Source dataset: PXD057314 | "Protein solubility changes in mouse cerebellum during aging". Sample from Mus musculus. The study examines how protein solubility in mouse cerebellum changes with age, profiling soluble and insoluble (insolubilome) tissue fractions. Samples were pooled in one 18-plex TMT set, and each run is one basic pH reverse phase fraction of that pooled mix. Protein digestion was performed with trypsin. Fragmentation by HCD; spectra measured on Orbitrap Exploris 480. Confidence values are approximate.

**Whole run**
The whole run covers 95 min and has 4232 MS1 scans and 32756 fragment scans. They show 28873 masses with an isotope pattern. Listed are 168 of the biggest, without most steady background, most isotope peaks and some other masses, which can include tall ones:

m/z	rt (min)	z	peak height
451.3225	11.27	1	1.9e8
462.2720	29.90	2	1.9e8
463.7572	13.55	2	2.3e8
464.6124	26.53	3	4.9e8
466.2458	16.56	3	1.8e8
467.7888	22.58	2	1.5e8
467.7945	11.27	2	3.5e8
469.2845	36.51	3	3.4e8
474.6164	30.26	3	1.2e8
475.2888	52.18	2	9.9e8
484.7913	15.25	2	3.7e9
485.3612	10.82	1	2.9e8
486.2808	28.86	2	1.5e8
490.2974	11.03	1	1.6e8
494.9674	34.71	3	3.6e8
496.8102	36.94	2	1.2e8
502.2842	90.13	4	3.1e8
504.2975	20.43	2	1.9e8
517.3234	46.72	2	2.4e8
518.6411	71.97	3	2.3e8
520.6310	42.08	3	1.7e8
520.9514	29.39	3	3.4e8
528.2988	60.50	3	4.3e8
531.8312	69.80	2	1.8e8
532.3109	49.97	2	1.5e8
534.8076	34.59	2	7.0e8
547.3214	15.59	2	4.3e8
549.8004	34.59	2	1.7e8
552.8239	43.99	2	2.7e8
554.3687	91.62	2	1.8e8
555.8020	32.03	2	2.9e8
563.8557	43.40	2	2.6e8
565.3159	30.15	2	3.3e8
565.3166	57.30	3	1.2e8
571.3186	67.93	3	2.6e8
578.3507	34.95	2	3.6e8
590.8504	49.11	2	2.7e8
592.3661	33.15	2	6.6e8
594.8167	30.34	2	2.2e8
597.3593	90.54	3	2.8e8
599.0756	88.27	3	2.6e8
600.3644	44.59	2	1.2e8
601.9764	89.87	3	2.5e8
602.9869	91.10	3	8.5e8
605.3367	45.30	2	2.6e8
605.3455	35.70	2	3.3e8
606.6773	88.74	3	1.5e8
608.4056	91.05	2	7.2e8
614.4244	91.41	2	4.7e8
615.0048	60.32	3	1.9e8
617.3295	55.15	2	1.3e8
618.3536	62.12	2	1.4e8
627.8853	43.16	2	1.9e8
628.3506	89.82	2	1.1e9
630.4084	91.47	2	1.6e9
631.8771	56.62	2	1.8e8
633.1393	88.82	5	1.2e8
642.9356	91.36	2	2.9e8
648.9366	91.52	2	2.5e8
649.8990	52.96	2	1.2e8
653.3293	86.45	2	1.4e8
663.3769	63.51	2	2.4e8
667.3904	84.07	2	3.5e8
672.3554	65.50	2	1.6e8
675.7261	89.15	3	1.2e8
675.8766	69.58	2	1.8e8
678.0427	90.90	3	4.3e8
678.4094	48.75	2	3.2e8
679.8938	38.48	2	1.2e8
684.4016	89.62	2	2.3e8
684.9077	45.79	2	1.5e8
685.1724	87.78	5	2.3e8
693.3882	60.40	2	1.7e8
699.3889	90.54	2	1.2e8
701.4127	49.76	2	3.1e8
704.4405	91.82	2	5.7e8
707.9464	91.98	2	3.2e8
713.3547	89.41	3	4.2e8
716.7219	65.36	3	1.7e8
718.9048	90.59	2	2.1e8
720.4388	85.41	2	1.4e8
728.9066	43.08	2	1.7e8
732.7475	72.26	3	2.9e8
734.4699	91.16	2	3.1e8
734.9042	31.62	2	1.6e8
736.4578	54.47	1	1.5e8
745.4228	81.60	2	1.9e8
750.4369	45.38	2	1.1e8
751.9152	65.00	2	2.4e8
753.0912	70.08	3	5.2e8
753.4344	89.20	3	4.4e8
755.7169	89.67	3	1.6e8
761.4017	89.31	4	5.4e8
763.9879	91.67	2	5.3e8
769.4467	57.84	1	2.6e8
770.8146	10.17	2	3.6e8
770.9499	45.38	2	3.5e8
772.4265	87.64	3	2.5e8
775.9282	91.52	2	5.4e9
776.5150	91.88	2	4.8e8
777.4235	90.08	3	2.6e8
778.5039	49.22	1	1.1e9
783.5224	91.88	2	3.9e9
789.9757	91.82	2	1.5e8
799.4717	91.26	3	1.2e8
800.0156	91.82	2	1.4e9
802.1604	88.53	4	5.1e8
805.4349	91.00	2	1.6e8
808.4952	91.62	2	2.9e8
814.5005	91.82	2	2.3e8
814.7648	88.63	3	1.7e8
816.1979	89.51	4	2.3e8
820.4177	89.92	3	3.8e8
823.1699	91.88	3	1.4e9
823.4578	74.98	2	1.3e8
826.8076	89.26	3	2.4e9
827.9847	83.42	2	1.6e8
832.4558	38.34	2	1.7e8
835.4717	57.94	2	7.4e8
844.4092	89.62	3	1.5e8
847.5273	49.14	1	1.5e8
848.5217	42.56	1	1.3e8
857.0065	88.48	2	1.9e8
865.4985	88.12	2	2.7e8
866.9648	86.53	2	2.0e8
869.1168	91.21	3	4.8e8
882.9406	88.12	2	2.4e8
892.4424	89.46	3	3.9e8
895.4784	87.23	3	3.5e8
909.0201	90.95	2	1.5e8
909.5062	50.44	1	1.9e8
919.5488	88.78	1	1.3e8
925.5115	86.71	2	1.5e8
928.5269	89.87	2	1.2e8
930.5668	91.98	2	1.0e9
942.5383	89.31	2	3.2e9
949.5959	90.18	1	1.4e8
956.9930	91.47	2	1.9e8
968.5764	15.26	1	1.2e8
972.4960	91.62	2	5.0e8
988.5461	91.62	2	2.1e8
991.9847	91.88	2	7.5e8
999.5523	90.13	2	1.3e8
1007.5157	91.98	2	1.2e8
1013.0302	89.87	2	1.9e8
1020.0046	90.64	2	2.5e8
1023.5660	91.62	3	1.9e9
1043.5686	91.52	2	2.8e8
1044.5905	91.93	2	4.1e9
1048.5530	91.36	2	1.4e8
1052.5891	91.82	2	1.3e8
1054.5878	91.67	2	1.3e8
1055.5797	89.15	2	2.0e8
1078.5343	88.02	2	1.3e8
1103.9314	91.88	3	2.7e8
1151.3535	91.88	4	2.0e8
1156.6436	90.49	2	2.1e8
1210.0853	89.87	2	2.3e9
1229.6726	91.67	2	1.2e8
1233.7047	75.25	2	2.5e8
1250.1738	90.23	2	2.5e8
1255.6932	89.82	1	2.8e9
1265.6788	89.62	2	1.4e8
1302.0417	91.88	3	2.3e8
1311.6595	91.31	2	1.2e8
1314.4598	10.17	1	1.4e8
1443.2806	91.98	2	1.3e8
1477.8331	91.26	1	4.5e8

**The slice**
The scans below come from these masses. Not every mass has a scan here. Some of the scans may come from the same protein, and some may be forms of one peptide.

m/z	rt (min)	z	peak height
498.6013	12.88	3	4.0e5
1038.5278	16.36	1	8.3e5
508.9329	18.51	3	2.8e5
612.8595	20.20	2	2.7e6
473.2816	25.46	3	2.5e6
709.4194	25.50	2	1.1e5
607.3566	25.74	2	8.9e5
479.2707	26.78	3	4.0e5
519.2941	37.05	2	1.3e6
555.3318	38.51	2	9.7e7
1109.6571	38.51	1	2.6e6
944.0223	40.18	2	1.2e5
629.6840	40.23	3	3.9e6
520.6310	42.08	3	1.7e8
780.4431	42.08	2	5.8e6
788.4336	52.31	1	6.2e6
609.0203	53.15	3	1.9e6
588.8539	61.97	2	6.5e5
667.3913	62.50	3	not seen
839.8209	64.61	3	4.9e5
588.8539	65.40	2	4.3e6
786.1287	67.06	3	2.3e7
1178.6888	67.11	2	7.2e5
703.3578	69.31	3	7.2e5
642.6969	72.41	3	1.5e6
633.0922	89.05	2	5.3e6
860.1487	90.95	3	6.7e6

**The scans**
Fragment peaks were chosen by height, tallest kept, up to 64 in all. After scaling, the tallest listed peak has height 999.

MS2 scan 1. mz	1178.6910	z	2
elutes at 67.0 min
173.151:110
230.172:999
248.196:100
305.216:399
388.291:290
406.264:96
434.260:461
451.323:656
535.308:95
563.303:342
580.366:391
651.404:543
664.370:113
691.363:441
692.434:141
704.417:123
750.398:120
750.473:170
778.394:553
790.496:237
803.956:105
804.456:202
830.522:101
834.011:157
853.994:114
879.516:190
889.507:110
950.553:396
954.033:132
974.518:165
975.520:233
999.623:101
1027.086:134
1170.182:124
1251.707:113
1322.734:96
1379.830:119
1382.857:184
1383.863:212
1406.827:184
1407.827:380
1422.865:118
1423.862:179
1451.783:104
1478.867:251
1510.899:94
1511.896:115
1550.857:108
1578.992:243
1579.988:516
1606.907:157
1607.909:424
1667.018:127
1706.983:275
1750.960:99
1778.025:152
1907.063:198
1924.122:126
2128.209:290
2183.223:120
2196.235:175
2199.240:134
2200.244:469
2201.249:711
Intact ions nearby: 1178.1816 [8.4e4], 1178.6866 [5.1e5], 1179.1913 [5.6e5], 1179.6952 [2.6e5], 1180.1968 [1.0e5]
Rank 1: (tmtpro)-EEQSPVK(tmtpro)AEVAEK(tmtpro) [99%]
Protein: Microtubule-associated protein 1B (Map1b, P14873)
Peaks accounted for: 305.216 (tag ion), 406.264 (a1), 434.260 (b1), 451.323 (y1), 535.308 (a2), 563.303 (b2), 580.366 (y2), 651.404 (y3), 691.363 (b3), 750.398 (a4), 750.473 (y4), 778.394 (b4), 803.956 (b9++), 804.456 (b9++ isotope), 879.516 (y5), 950.553 (y6), 974.518 (b6), 1170.182 (precursor-NH3++), 1382.857 (y7), 1383.863 (y7 isotope), 1406.827 (b7), 1578.992 (y9), 1606.907 (b9)

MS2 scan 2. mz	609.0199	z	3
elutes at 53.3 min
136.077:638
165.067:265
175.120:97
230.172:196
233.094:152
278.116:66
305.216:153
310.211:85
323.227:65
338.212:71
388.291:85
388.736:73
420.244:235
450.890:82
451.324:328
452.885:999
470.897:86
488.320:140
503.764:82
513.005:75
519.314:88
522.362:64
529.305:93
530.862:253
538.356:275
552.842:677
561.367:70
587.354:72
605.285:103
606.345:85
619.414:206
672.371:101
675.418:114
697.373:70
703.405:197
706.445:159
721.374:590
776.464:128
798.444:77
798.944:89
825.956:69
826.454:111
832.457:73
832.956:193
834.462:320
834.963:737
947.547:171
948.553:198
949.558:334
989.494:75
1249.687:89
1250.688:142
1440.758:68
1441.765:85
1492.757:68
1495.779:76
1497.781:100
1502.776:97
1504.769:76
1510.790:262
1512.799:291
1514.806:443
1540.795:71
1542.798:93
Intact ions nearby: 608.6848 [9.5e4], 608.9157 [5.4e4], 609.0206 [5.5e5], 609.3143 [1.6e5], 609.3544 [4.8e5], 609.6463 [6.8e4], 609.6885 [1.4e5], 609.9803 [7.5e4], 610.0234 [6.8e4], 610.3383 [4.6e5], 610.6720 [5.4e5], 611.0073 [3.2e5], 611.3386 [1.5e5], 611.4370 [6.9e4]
Rank 1: (tmtpro)-DVSDERLSPAK(tmtpro) [99%]
Protein: Microtubule-associated protein 1B (Map1b, P14873)
Peaks accounted for: 305.216 (tag ion), 310.211 (y3++), 420.244 (b1), 451.324 (y1), 488.320 (y6++), 503.764 (b6++), 519.314 (b2), 522.362 (y2), 552.842 (y7++), 606.345 (b3), 619.414 (y3), 703.405 (y10++), 706.445 (y4), 721.374 (b4), 989.494 (b6-NH3)

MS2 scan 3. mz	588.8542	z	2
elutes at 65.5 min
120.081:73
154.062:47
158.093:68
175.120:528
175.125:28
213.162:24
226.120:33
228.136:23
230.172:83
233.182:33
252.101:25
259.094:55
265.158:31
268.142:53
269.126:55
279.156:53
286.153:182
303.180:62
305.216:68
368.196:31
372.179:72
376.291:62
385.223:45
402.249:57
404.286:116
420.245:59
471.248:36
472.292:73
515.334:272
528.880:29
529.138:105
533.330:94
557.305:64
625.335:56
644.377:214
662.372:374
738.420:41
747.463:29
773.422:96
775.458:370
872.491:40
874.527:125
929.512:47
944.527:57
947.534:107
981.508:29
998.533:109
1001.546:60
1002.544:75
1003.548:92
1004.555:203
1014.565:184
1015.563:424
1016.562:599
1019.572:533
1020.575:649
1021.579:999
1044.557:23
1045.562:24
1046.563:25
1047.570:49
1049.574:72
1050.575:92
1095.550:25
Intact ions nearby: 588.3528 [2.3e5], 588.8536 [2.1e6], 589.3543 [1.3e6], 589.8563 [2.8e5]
Rank 1: (tmtpro)-VEELVQR [99%]
Protein: Protein KHNYN (Khnyn, Q80U38) (or a close relative)
Peaks accounted for: 158.093 (y1-NH3), 175.120 (y1), 286.153 (y2-NH3), 303.180 (y2), 305.216 (tag ion), 372.179 (internal-EEL), 376.291 (a1), 385.223 (y3-NH3), 402.249 (y3), 404.286 (b1), 471.248 (internal-EELV), 515.334 (y4), 533.330 (b2), 644.377 (y5), 662.372 (b3), 747.463 (a4), 773.422 (y6), 775.458 (b4), 874.527 (b5)

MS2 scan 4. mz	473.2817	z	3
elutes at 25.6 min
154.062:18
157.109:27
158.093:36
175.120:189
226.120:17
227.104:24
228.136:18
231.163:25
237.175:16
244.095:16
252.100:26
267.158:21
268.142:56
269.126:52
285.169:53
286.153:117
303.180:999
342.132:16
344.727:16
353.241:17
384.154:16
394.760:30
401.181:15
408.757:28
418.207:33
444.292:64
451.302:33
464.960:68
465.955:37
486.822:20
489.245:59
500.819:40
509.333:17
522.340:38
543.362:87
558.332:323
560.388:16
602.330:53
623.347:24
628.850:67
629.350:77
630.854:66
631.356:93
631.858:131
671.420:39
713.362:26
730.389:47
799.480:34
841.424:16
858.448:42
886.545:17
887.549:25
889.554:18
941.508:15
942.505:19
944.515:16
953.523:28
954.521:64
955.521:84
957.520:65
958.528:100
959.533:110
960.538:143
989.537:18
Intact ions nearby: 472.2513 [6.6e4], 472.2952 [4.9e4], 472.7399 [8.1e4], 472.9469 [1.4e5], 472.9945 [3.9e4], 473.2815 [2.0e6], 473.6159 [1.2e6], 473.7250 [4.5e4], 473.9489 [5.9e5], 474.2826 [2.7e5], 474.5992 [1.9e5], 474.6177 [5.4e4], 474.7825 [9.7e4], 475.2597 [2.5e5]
Rank 1: (tmtpro)-RVQQLADQR [99%]
Protein: UDP-N-acetylhexosamine pyrophosphorylase-like protein 1 (Uap1l1, Q3TW96)
Peaks accounted for: 157.109 (y1-H2O), 158.093 (y1-NH3), 175.120 (y1), 228.136 (internal-VQ), 231.163 (b1++), 244.095 (internal-DQ), 285.169 (y2-H2O), 286.153 (y2-NH3), 303.180 (y2), 344.727 (b3++), 401.181 (y3-NH3), 408.757 (b4++), 418.207 (y3), 489.245 (y4), 500.819 (b6++), 543.362 (b2-NH3), 558.332 (b7++), 560.388 (b2), 602.330 (y5), 671.420 (b3-NH3), 713.362 (y6-NH3), 730.389 (y6), 799.480 (b4-NH3), 841.424 (y7-NH3), 858.448 (y7), 957.520 (y8)

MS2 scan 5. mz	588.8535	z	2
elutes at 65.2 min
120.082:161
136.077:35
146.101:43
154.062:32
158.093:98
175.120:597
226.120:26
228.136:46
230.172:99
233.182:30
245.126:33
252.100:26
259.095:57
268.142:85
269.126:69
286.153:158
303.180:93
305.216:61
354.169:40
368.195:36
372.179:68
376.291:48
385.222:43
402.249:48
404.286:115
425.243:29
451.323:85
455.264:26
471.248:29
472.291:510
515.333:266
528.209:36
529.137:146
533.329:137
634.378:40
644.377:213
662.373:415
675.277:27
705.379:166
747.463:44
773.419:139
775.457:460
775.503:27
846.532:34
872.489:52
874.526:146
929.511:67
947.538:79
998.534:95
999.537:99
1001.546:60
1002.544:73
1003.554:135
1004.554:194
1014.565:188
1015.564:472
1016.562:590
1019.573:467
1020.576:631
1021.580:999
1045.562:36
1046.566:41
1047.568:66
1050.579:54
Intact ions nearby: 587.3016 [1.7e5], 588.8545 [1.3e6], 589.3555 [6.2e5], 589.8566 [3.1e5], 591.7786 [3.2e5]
Same precursor as scan 3 and at about the same time. Shared peaks include that scan's b4, b5, y1, y2, y3, y4, y5 and y6.
Rank 1: (tmtpro)-VEELVQR [99%]
Protein: Protein KHNYN (Khnyn, Q80U38) (or a close relative)
Peaks accounted for: 158.093 (y1-NH3), 175.120 (y1), 286.153 (y2-NH3), 303.180 (y2), 305.216 (tag ion), 354.169 (internal-EEL-H2O), 372.179 (internal-EEL), 376.291 (a1), 385.222 (y3-NH3), 402.249 (y3), 404.286 (b1), 471.248 (internal-EELV), 515.333 (y4), 533.329 (b2), 634.378 (a3), 644.377 (y5), 662.373 (b3), 747.463 (a4), 773.419 (y6), 775.457 (b4), 846.532 (a5), 874.526 (b5)

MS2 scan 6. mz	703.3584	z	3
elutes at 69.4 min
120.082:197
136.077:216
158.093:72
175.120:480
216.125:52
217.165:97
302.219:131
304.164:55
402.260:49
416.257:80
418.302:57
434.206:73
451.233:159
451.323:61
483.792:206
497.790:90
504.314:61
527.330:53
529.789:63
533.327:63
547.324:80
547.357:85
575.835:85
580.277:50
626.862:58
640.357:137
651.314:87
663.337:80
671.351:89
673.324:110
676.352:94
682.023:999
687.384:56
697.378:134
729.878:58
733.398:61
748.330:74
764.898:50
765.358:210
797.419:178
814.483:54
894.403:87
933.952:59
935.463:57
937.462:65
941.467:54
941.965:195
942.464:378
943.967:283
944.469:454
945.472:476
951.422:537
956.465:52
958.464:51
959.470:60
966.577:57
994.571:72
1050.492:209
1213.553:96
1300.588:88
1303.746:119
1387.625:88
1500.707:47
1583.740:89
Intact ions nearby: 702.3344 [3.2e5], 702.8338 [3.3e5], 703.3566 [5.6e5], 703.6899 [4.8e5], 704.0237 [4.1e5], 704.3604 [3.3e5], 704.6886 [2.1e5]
Rank 1: (tmtpro)-RM(ox)ISSYVGENAEFER [99%]
Protein: Succinyl-CoA:3-ketoacid coenzyme A transferase 1, mitochondrial (Oxct1, Q9D0K2)
Peaks accounted for: 120.082 (imm. F), 136.077 (imm. Y), 158.093 (y1-NH3), 175.120 (y1), 304.164 (y2), 434.206 (y3-NH3), 451.233 (y3), 529.789 (b6++), 580.277 (y4), 651.314 (y5), 682.023 (precursor-CH4SO+++), 748.330 (y6-NH3), 764.898 (b11++), 765.358 (y6), 894.403 (y7), 951.422 (y8), 958.464 (b14-H2O++), 994.571 (b6-CH4SO), 1050.492 (y9), 1213.553 (y10), 1300.588 (y11), 1387.625 (y12), 1500.707 (y13), 1583.740 (y14-CH4SO)

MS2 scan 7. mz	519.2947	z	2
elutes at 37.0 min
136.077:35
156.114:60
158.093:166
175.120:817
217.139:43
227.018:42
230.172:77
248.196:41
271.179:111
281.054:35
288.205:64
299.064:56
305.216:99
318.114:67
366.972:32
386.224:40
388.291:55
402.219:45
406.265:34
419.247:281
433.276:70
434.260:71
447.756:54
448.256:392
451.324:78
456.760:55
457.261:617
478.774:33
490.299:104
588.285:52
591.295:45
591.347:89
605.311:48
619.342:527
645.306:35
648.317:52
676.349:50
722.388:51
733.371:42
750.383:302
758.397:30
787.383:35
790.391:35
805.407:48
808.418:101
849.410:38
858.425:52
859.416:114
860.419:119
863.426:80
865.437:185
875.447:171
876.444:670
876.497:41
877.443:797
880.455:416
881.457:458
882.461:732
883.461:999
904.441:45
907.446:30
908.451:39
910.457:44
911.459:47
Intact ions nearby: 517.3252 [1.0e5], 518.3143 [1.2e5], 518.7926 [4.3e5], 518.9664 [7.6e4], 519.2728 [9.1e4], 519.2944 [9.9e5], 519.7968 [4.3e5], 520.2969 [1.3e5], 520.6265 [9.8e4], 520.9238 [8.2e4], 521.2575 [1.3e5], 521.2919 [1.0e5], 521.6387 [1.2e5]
Rank 1: (tmtpro)-GAGEMLR [99%]
Protein: Serine/threonine-protein kinase PRP4 homolog (Prp4k, Q61136)
Peaks accounted for: 158.093 (y1-NH3), 175.120 (y1), 271.179 (y2-NH3), 288.205 (y2), 305.216 (tag ion), 318.114 (internal-GEM), 402.219 (y3-NH3), 419.247 (y3), 433.276 (b2), 490.299 (b3), 588.285 (y5-NH3), 591.347 (a4), 605.311 (y5), 619.342 (b4), 676.349 (y6), 722.388 (a5), 750.383 (b5)

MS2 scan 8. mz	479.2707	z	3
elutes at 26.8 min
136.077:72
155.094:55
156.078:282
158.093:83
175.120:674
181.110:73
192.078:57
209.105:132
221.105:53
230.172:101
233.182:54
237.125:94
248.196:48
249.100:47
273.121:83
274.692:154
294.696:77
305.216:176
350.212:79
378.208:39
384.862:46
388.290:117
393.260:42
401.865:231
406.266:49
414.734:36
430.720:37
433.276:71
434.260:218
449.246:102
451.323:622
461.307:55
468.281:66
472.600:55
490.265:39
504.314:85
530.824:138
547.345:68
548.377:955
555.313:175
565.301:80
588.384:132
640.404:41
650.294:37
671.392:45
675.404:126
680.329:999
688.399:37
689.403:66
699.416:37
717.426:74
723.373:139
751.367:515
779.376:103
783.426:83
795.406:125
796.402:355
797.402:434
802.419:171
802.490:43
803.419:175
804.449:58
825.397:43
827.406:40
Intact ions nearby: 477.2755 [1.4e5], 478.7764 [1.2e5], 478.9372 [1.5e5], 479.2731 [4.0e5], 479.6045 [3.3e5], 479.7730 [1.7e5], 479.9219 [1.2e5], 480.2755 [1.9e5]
Rank 1: (tmtpro)-EMDAHPK(tmtpro) [99%]
Protein: LIM domain-containing protein 1 (Limd1, Q9QXD8)
Peaks accounted for: 274.692 (y2++), 305.216 (tag ion), 406.266 (a1), 434.260 (b1), 451.323 (y1), 548.377 (y2), 565.301 (b2), 680.329 (b3), 723.373 (a4), 751.367 (b4)

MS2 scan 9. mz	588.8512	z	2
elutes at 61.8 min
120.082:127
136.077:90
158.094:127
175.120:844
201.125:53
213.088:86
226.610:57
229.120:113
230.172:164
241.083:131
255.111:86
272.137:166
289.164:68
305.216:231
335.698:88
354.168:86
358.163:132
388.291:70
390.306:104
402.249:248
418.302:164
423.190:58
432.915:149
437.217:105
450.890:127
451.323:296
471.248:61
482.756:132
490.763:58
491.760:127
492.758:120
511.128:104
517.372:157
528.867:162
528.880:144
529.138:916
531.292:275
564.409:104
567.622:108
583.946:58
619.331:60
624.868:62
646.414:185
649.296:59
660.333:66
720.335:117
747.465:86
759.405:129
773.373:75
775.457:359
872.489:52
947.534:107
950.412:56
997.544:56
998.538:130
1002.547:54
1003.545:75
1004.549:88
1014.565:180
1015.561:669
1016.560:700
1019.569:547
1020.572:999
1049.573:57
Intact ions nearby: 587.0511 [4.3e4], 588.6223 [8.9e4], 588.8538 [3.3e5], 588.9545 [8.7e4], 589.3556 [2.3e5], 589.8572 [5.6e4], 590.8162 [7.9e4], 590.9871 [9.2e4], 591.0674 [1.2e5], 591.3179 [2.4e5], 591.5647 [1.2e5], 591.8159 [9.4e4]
Rank 1: (tmtpro)-IVEEINR [50%]; (tmtpro)-LVEEINR [50%]
The I/L forms fit the peaks equally well.
Protein: Integrator complex subunit 15 (Ints15, Q8BGA7) (or a close relative)
Fragments explained for the first candidate: 158.094 (y1-NH3), 175.120 (y1), 272.137 (y2-NH3), 289.164 (y2), 305.216 (tag ion), 358.163 (internal-VEE), 390.306 (a1), 402.249 (y3), 418.302 (b1), 471.248 (internal-VEEI), 517.372 (b2), 531.292 (y4), 646.414 (b3), 660.333 (y5), 747.465 (a4), 759.405 (y6), 775.457 (b4)

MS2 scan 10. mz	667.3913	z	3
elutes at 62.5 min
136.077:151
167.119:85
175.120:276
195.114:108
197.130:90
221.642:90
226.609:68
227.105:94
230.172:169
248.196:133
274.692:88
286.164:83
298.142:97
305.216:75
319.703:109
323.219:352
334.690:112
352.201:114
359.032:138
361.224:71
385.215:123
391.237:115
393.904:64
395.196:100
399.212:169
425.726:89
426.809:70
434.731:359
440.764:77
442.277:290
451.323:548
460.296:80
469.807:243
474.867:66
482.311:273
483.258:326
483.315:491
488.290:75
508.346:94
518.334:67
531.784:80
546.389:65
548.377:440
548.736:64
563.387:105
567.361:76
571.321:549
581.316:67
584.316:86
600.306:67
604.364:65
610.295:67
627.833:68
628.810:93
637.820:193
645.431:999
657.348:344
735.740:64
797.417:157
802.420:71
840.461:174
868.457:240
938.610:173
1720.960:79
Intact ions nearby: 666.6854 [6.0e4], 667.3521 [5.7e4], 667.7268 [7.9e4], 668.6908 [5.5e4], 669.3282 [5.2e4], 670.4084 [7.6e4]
Rank 1: (tmtpro)-HEPEAPPPPVPPK(tmtpro) [99%]
Protein: GRB2-associated and regulator of MAPK protein 2 (Garem2, Q6PAJ3)
Peaks accounted for: 167.119 (internal-PP-CO), 195.114 (internal-PP), 197.130 (internal-PV), 221.642 (b1++), 227.105 (internal-EP), 274.692 (y2++), 286.164 (b2++), 298.142 (internal-PEA), 305.216 (tag ion), 323.219 (y3++), 334.690 (b3++), 391.237 (internal-PPPV), 395.196 (internal-PEAP), 399.212 (b4++), 425.726 (b5-H2O++), 434.731 (b5++), 442.277 (b1), 451.323 (y1), 469.807 (y6++), 483.258 (b6++), 488.290 (internal-PPPPV), 518.334 (y7++), 531.784 (b7++), 548.377 (y2), 571.321 (b2), 645.431 (y3), 797.417 (b4), 840.461 (a5), 868.457 (b5), 938.610 (y6)

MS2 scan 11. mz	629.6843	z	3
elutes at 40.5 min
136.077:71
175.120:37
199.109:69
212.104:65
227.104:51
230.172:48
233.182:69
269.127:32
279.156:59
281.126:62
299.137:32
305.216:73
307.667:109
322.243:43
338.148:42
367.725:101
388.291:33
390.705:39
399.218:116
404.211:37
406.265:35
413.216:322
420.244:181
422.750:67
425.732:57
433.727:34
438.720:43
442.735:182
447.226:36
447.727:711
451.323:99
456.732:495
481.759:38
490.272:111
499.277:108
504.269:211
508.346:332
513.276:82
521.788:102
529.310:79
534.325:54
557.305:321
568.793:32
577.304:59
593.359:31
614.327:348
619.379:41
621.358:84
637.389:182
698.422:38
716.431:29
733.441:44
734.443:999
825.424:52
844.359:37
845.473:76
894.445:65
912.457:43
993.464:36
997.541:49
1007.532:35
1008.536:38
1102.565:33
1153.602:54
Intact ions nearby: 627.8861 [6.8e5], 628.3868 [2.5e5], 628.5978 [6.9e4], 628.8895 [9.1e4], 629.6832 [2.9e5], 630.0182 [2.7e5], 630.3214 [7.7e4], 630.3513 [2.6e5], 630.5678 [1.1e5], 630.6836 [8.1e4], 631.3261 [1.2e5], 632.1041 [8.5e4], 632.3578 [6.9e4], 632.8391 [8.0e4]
Rank 1: (tmtpro)-DHGPNSLQPEGK(tmtpro) [99%]
Protein: Prospero homeobox protein 1 (Prox1, P48437)
Peaks accounted for: 199.109 (internal-PE-CO), 212.104 (internal-PN), 227.104 (internal-PE), 269.127 (internal-GPN), 279.156 (b2++), 281.126 (internal-PNS-H2O), 299.137 (internal-PNS), 305.216 (tag ion), 307.667 (b3++), 367.725 (y4++), 404.211 (b5-H2O++), 413.216 (b5++), 420.244 (b1), 422.750 (y5-H2O++), 447.727 (b6-H2O++), 451.323 (y1), 456.732 (b6++), 504.269 (b7-H2O++), 508.346 (y2), 513.276 (b7++), 529.310 (a2), 557.305 (b2), 568.793 (b8-NH3++), 577.304 (b8++), 614.327 (b3), 619.379 (y3-H2O), 637.389 (y3), 716.431 (y4-H2O), 734.443 (y4), 825.424 (b5), 845.473 (y5-NH3), 894.445 (b6-H2O), 912.457 (b6), 1007.532 (b7-H2O), 1008.536 (b7-H2O isotope), 1153.602 (b8)

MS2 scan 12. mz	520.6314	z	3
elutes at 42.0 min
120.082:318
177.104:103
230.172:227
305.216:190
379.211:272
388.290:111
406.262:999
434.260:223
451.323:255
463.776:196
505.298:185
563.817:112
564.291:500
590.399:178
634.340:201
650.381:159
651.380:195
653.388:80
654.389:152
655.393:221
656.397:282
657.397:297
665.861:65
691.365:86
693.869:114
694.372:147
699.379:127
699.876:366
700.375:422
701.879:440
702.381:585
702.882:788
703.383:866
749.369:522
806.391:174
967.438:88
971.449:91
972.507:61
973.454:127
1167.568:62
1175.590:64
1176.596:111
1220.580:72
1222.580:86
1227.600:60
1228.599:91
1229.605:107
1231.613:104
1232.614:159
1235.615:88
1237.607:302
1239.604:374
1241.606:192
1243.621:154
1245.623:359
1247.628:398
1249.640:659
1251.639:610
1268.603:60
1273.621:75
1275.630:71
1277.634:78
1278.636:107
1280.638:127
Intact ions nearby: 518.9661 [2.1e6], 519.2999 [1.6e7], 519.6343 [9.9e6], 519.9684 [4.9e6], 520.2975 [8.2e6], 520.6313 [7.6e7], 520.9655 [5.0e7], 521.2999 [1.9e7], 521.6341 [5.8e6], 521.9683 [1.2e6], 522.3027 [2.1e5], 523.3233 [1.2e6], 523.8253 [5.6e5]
Rank 1: (tmtpro)-EAEDGFRK(tmtpro) [99%]
Protein: Protein kinase C and casein kinase substrate in neurons protein 1 (Pacsin1, Q61644) (or a close relative)
Peaks accounted for: 120.082 (imm. F), 305.216 (tag ion), 406.262 (y4++), 434.260 (b1), 451.323 (y1), 463.776 (y5++), 505.298 (b2), 563.817 (y7++), 590.399 (y2-NH3), 634.340 (b3), 749.369 (b4), 806.391 (b5)

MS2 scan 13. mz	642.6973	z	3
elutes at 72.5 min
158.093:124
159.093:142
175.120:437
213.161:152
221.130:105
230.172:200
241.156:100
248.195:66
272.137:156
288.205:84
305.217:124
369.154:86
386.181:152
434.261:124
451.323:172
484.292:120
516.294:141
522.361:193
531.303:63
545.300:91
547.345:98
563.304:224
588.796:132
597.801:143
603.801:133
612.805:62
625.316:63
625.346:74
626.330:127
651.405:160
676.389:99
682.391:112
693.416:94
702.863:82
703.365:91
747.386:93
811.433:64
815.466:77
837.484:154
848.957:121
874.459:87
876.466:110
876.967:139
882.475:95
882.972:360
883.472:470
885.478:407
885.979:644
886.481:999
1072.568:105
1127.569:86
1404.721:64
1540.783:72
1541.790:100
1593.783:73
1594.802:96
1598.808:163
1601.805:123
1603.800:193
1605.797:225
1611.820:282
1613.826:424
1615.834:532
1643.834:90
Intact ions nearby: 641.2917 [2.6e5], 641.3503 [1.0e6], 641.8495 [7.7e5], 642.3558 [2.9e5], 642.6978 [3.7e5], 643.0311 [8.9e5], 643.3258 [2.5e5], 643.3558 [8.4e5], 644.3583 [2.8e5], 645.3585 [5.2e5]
Rank 1: (tmtpro)-EELRQEWEAK(tmtpro) [99%]
Protein: Protein FAM50A (Fam50a, Q9WV03) (or a close relative)
Peaks accounted for: 159.093 (imm. W), 305.217 (tag ion), 434.261 (b1), 451.323 (y1), 522.361 (y2), 545.300 (b6++), 563.304 (b2), 651.405 (y3), 676.389 (b3), 682.391 (y8++), 702.863 (b8++), 703.365 (b8++ isotope), 815.466 (b4-NH3), 837.484 (y4), 1072.568 (b6-NH3), 1404.721 (b8)

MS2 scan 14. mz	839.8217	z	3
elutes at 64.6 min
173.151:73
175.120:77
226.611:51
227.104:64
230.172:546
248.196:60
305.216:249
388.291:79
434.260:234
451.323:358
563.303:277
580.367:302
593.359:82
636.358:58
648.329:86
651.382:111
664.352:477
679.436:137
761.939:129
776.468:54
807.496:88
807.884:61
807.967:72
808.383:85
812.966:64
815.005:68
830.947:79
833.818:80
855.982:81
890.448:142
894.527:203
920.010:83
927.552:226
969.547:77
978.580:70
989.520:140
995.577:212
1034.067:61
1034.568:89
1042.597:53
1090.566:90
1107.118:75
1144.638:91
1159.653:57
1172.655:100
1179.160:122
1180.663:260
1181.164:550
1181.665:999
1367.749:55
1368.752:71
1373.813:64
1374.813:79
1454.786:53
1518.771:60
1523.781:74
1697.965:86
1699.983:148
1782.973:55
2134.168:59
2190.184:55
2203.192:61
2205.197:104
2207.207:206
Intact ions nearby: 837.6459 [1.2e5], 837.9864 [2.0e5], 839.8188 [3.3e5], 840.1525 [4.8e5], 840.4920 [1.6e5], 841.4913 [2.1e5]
Rank 1: (tmtpro)-EETPEVTK(tmtpro)TSQVEK(tmtpro) [99%]
Protein: Microtubule-associated protein 1B (Map1b, P14873)
Peaks accounted for: 305.216 (tag ion), 434.260 (b1), 451.323 (y1), 563.303 (b2), 580.367 (y2), 636.358 (a3), 664.352 (b3), 679.436 (y3), 761.939 (b8++), 807.496 (y4), 833.818 (precursor-H2O+++), 855.982 (b10++), 890.448 (b5), 894.527 (y5), 920.010 (b11++), 927.552 (y11++), 969.547 (b12++), 989.520 (b6), 995.577 (y6), 1034.067 (b13++), 1034.568 (b13++ isotope), 1042.597 (y13++), 1090.566 (b7)

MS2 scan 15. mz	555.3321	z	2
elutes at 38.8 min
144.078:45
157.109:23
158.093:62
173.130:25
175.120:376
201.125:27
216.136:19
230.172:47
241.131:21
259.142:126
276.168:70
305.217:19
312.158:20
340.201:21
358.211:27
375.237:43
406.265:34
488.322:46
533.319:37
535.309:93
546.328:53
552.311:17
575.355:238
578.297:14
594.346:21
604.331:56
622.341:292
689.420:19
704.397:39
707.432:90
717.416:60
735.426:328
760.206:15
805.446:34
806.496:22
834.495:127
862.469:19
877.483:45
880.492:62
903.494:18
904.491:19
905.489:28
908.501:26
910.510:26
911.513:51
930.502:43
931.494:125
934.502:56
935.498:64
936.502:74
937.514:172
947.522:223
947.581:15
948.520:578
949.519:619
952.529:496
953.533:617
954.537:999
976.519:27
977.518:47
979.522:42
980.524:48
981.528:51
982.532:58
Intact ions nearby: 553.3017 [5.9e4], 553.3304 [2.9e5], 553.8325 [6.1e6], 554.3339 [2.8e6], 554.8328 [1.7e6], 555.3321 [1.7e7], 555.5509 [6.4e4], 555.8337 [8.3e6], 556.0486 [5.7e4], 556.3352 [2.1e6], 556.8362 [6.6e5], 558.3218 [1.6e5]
Rank 1: (tmtpro)-TESLVTR [99%]
Protein: Amino acid transporter heavy chain SLC3A2 (Slc3a2, P10852)
Peaks accounted for: 157.109 (y1-H2O), 158.093 (y1-NH3), 175.120 (y1), 259.142 (y2-NH3), 276.168 (y2), 305.217 (tag ion), 358.211 (y3-NH3), 375.237 (y3), 406.265 (b1), 488.322 (y4), 535.309 (b2), 546.328 (precursor-H2O++), 575.355 (y5), 594.346 (a3), 604.331 (b3-H2O), 622.341 (b3), 704.397 (y6), 707.432 (a4), 717.416 (b4-H2O), 735.426 (b4), 806.496 (a5), 834.495 (b5)

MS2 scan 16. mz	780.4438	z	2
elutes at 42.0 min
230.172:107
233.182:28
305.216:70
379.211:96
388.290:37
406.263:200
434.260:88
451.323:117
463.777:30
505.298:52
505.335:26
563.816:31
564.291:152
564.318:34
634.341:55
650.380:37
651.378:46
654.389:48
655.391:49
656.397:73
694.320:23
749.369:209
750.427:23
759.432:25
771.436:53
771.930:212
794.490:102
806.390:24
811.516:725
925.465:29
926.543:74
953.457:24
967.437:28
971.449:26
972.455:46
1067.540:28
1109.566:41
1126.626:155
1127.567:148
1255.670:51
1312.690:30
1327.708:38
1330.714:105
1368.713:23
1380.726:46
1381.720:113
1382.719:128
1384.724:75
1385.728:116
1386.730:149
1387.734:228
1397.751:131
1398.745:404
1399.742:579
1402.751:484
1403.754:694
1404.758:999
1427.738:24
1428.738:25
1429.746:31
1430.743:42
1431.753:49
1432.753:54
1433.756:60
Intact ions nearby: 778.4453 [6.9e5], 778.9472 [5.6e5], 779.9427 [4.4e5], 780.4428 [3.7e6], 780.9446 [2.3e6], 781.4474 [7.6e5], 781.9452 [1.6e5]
Same neutral mass as scan 12, at another charge and at about the same time. The peaks in common include scan 12's b2, b3, b4, b5, y1, y4++, y5++ and y7++.
Rank 1: (tmtpro)-EAEDGFRK(tmtpro) [99%]
Protein: Protein kinase C and casein kinase substrate in neurons protein 1 (Pacsin1, Q61644) (or a close relative)
Peaks accounted for: 305.216 (tag ion), 406.263 (y4++), 434.260 (b1), 451.323 (y1), 463.777 (y5++), 505.298 (b2), 563.816 (y7++), 564.318 (y7++ isotope), 634.341 (b3), 749.369 (b4), 771.436 (precursor-H2O++), 771.930 (precursor-NH3++), 794.490 (y4-NH3), 806.390 (b5), 811.516 (y4), 925.465 (a6), 926.543 (y5), 953.457 (b6), 1109.566 (b7), 1126.626 (y7)

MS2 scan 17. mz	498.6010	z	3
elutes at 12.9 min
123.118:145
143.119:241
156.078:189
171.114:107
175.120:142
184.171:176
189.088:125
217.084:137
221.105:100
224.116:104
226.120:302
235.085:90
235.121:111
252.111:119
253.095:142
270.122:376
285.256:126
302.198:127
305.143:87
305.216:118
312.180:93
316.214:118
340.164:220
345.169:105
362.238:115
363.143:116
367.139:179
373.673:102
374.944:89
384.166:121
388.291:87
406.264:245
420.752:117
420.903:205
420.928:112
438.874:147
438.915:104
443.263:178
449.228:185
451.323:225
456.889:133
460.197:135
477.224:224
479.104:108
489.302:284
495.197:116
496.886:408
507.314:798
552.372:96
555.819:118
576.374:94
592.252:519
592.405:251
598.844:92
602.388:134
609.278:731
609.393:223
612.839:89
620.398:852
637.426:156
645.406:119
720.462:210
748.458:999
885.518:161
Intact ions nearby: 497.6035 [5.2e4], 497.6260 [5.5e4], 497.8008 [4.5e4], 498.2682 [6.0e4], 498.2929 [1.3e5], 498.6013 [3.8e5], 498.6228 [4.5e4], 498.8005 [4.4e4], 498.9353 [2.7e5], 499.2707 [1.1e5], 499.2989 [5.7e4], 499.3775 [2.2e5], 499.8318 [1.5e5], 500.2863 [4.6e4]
Rank 1: (tmtpro)-TTLQHPQNHN [99%]
Protein: PHD finger protein 21B (Phf21b, Q8C966)
Peaks accounted for: 226.120 (internal-PQ), 235.121 (internal-HP), 252.111 (y2-H2O), 253.095 (y2-NH3), 270.122 (y2), 305.143 (y5++), 305.216 (tag ion), 340.164 (internal-PQN), 367.139 (y3-NH3), 373.673 (y6++), 384.166 (y3), 406.264 (b1), 443.263 (b5++), 477.224 (internal-HPQN), 489.302 (b2-H2O), 495.197 (y4-NH3), 507.314 (b2), 555.819 (b7++), 592.252 (y5-NH3), 592.405 (a3), 602.388 (b3-H2O), 609.278 (y5), 612.839 (b8++), 620.398 (b3), 720.462 (a4), 748.458 (b4), 885.518 (b5)

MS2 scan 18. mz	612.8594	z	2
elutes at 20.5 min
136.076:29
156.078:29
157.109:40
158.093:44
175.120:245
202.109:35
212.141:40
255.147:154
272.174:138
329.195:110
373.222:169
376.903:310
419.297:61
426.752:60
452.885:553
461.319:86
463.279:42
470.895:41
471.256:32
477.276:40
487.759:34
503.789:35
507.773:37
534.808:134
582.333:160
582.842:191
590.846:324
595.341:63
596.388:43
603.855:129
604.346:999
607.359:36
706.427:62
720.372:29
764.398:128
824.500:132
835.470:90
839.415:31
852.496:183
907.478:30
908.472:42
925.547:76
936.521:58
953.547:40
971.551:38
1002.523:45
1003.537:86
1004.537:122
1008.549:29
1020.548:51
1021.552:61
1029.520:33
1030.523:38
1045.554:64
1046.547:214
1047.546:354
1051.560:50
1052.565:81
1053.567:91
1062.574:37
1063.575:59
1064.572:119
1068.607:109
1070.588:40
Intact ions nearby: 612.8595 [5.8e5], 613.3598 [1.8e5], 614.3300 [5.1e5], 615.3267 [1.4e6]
Rank 1: (tmtpro)-RYVETPR [95%]
Protein: Neurofilament light polypeptide (Nefl, P08551)
Peaks accounted for: 136.076 (imm. Y), 157.109 (y1-H2O), 158.093 (y1-NH3), 175.120 (y1), 255.147 (y2-NH3), 272.174 (y2), 373.222 (y3), 426.752 (b4++), 461.319 (b1), 477.276 (b5++), 596.388 (a2), 603.855 (precursor-H2O++), 604.346 (precursor-NH3++), 607.359 (b2-NH3), 706.427 (b3-NH3), 764.398 (y6), 824.500 (a4), 835.470 (b4-NH3), 852.496 (b4), 925.547 (a5), 936.521 (b5-NH3), 953.547 (b5)

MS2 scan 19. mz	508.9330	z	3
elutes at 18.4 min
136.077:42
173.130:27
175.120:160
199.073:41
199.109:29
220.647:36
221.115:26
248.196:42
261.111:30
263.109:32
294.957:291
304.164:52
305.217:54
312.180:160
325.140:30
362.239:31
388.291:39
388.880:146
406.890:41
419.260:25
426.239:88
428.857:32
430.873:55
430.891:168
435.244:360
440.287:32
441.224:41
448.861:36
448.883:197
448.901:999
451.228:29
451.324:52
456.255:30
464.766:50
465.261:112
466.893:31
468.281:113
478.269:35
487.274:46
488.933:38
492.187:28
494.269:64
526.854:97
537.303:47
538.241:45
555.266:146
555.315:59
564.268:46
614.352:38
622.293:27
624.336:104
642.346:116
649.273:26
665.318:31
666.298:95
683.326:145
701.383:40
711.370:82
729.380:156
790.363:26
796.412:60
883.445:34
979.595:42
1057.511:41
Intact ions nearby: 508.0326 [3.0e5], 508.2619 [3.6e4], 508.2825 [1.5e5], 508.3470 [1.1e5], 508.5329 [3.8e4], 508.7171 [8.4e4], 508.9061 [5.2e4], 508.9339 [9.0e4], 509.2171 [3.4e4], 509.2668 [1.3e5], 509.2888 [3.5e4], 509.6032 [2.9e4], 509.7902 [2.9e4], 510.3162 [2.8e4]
Rank 1: (tmtpro)-YSSSLQNHER [99%]
Protein: Zinc finger protein 952 (Zfp952, B0V2W4)
Peaks accounted for: 136.077 (imm. Y), 175.120 (y1), 221.115 (y3++), 304.164 (y2), 305.217 (tag ion), 440.287 (a1), 441.224 (y3), 468.281 (b1), 537.303 (b2-H2O), 538.241 (y4-NH3), 555.266 (y4), 555.315 (b2), 614.352 (a3), 624.336 (b3-H2O), 642.346 (b3), 665.318 (y5-H2O), 666.298 (y5-NH3), 683.326 (y5), 701.383 (a4), 711.370 (b4-H2O), 729.380 (b4), 796.412 (y6), 883.445 (y7), 1057.511 (y9)

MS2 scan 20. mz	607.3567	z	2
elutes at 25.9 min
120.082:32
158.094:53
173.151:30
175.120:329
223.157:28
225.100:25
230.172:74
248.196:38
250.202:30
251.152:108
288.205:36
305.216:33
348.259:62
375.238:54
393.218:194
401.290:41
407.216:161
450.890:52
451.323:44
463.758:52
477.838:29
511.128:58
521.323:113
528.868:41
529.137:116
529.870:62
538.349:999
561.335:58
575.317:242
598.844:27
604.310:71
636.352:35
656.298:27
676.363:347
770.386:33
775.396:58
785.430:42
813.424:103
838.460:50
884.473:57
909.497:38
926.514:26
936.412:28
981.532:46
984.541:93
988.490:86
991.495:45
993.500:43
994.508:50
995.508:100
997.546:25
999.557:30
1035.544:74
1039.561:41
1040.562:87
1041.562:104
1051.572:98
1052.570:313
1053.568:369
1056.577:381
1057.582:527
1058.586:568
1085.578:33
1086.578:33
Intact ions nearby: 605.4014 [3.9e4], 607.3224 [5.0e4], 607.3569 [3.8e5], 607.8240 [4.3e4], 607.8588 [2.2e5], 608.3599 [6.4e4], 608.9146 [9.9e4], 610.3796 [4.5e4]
Rank 1: (tmtpro)-AGQDHLLR [99%]
Protein: UDP-N-acetylhexosamine pyrophosphorylase-like protein 1 (Uap1l1, Q3TW96)
Peaks accounted for: 158.094 (y1-NH3), 175.120 (y1), 288.205 (y2), 305.216 (tag ion), 348.259 (a1), 401.290 (y3), 407.216 (b5++), 463.758 (b6++), 521.323 (y4-NH3), 538.349 (y4), 561.335 (b3), 598.844 (precursor-NH3++), 636.352 (y5-NH3), 676.363 (b4), 785.430 (a5), 813.424 (b5), 838.460 (y7), 926.514 (b6)

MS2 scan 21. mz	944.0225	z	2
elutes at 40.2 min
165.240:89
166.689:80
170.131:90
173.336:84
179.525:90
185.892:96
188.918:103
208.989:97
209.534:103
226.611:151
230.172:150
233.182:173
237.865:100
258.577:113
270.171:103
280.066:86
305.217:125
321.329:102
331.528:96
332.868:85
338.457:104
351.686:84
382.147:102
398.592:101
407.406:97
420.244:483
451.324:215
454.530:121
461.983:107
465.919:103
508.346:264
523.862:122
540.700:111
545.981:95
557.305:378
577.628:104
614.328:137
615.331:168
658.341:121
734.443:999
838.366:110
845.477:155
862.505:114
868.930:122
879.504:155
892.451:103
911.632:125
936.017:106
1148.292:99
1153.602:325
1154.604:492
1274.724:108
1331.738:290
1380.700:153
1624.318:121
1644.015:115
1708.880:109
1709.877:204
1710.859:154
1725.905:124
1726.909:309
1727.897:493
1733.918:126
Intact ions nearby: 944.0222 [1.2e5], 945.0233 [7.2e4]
Same neutral mass as scan 11, in a different charge state and at about the same time. Recurring here: scan 11's b1, b2, b3, b8, y1, y2 and y4.
Rank 1: (tmtpro)-DHGPNSLQPEGK(tmtpro) [99%]
Protein: Prospero homeobox protein 1 (Prox1, P48437)
Peaks accounted for: 305.217 (tag ion), 420.244 (b1), 451.324 (y1), 508.346 (y2), 557.305 (b2), 614.328 (b3), 734.443 (y4), 845.477 (y5-NH3), 862.505 (y5), 1153.602 (b8)

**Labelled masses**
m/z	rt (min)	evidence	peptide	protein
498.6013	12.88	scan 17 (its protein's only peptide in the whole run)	(tmtpro)-TTLQHPQNHN	Phf21b (rests on one peptide)
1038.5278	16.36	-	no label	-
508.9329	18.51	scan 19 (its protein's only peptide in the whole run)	(tmtpro)-YSSSLQNHER	Zfp952 (rests on one peptide)
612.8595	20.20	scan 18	(tmtpro)-RYVETPR	Nefl
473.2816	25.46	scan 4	(tmtpro)-RVQQLADQR	Uap1l1
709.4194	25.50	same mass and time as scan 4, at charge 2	(tmtpro)-RVQQLADQR	Uap1l1
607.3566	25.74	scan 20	(tmtpro)-AGQDHLLR	Uap1l1
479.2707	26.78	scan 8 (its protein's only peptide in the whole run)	(tmtpro)-EMDAHPK(tmtpro)	Limd1 (rests on one peptide)
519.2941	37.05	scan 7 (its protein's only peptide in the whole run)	(tmtpro)-GAGEMLR	Prp4k (rests on one peptide)
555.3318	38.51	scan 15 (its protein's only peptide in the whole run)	(tmtpro)-TESLVTR	Slc3a2 (rests on one peptide)
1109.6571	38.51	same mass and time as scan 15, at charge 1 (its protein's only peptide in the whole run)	(tmtpro)-TESLVTR	Slc3a2 (rests on one peptide)
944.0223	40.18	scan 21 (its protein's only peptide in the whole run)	(tmtpro)-DHGPNSLQPEGK(tmtpro)	Prox1 (rests on one peptide)
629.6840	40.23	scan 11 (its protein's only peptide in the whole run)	(tmtpro)-DHGPNSLQPEGK(tmtpro)	Prox1 (rests on one peptide)
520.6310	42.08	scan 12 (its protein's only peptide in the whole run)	(tmtpro)-EAEDGFRK(tmtpro)	Pacsin1 (or a close relative) (rests on one peptide)
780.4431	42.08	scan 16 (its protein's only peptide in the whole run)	(tmtpro)-EAEDGFRK(tmtpro)	Pacsin1 (or a close relative) (rests on one peptide)
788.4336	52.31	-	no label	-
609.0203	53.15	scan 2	(tmtpro)-DVSDERLSPAK(tmtpro)	Map1b
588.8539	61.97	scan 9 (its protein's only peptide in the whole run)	(tmtpro)-IVEEINR (I or L uncertain)	Ints15 (or a close relative) (rests on one peptide)
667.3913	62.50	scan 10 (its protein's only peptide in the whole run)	(tmtpro)-HEPEAPPPPVPPK(tmtpro)	Garem2 (rests on one peptide)
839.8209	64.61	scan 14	(tmtpro)-EETPEVTK(tmtpro)TSQVEK(tmtpro)	Map1b
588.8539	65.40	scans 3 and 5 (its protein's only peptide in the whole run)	(tmtpro)-VEELVQR	Khnyn (or a close relative) (rests on one peptide)
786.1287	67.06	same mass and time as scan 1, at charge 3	(tmtpro)-EEQSPVK(tmtpro)AEVAEK(tmtpro)	Map1b
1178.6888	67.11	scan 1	(tmtpro)-EEQSPVK(tmtpro)AEVAEK(tmtpro)	Map1b
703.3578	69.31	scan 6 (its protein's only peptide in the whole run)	(tmtpro)-RM(ox)ISSYVGENAEFER	Oxct1 (rests on one peptide)
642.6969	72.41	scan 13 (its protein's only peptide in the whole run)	(tmtpro)-EELRQEWEAK(tmtpro)	Fam50a (or a close relative) (rests on one peptide)
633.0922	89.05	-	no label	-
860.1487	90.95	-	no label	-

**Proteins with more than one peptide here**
- Scans 1, 2 and 14: 3 peptides of Microtubule-associated protein 1B (Map1b, P14873). These scans cover residues 563-576, 611-623 and 1240-1250 of its 2464 residues.
- Scans 4 and 20: 2 peptides of UDP-N-acetylhexosamine pyrophosphorylase-like protein 1 (Uap1l1, Q3TW96). These scans cover residues 14-21 and 148-156 of its 507 residues.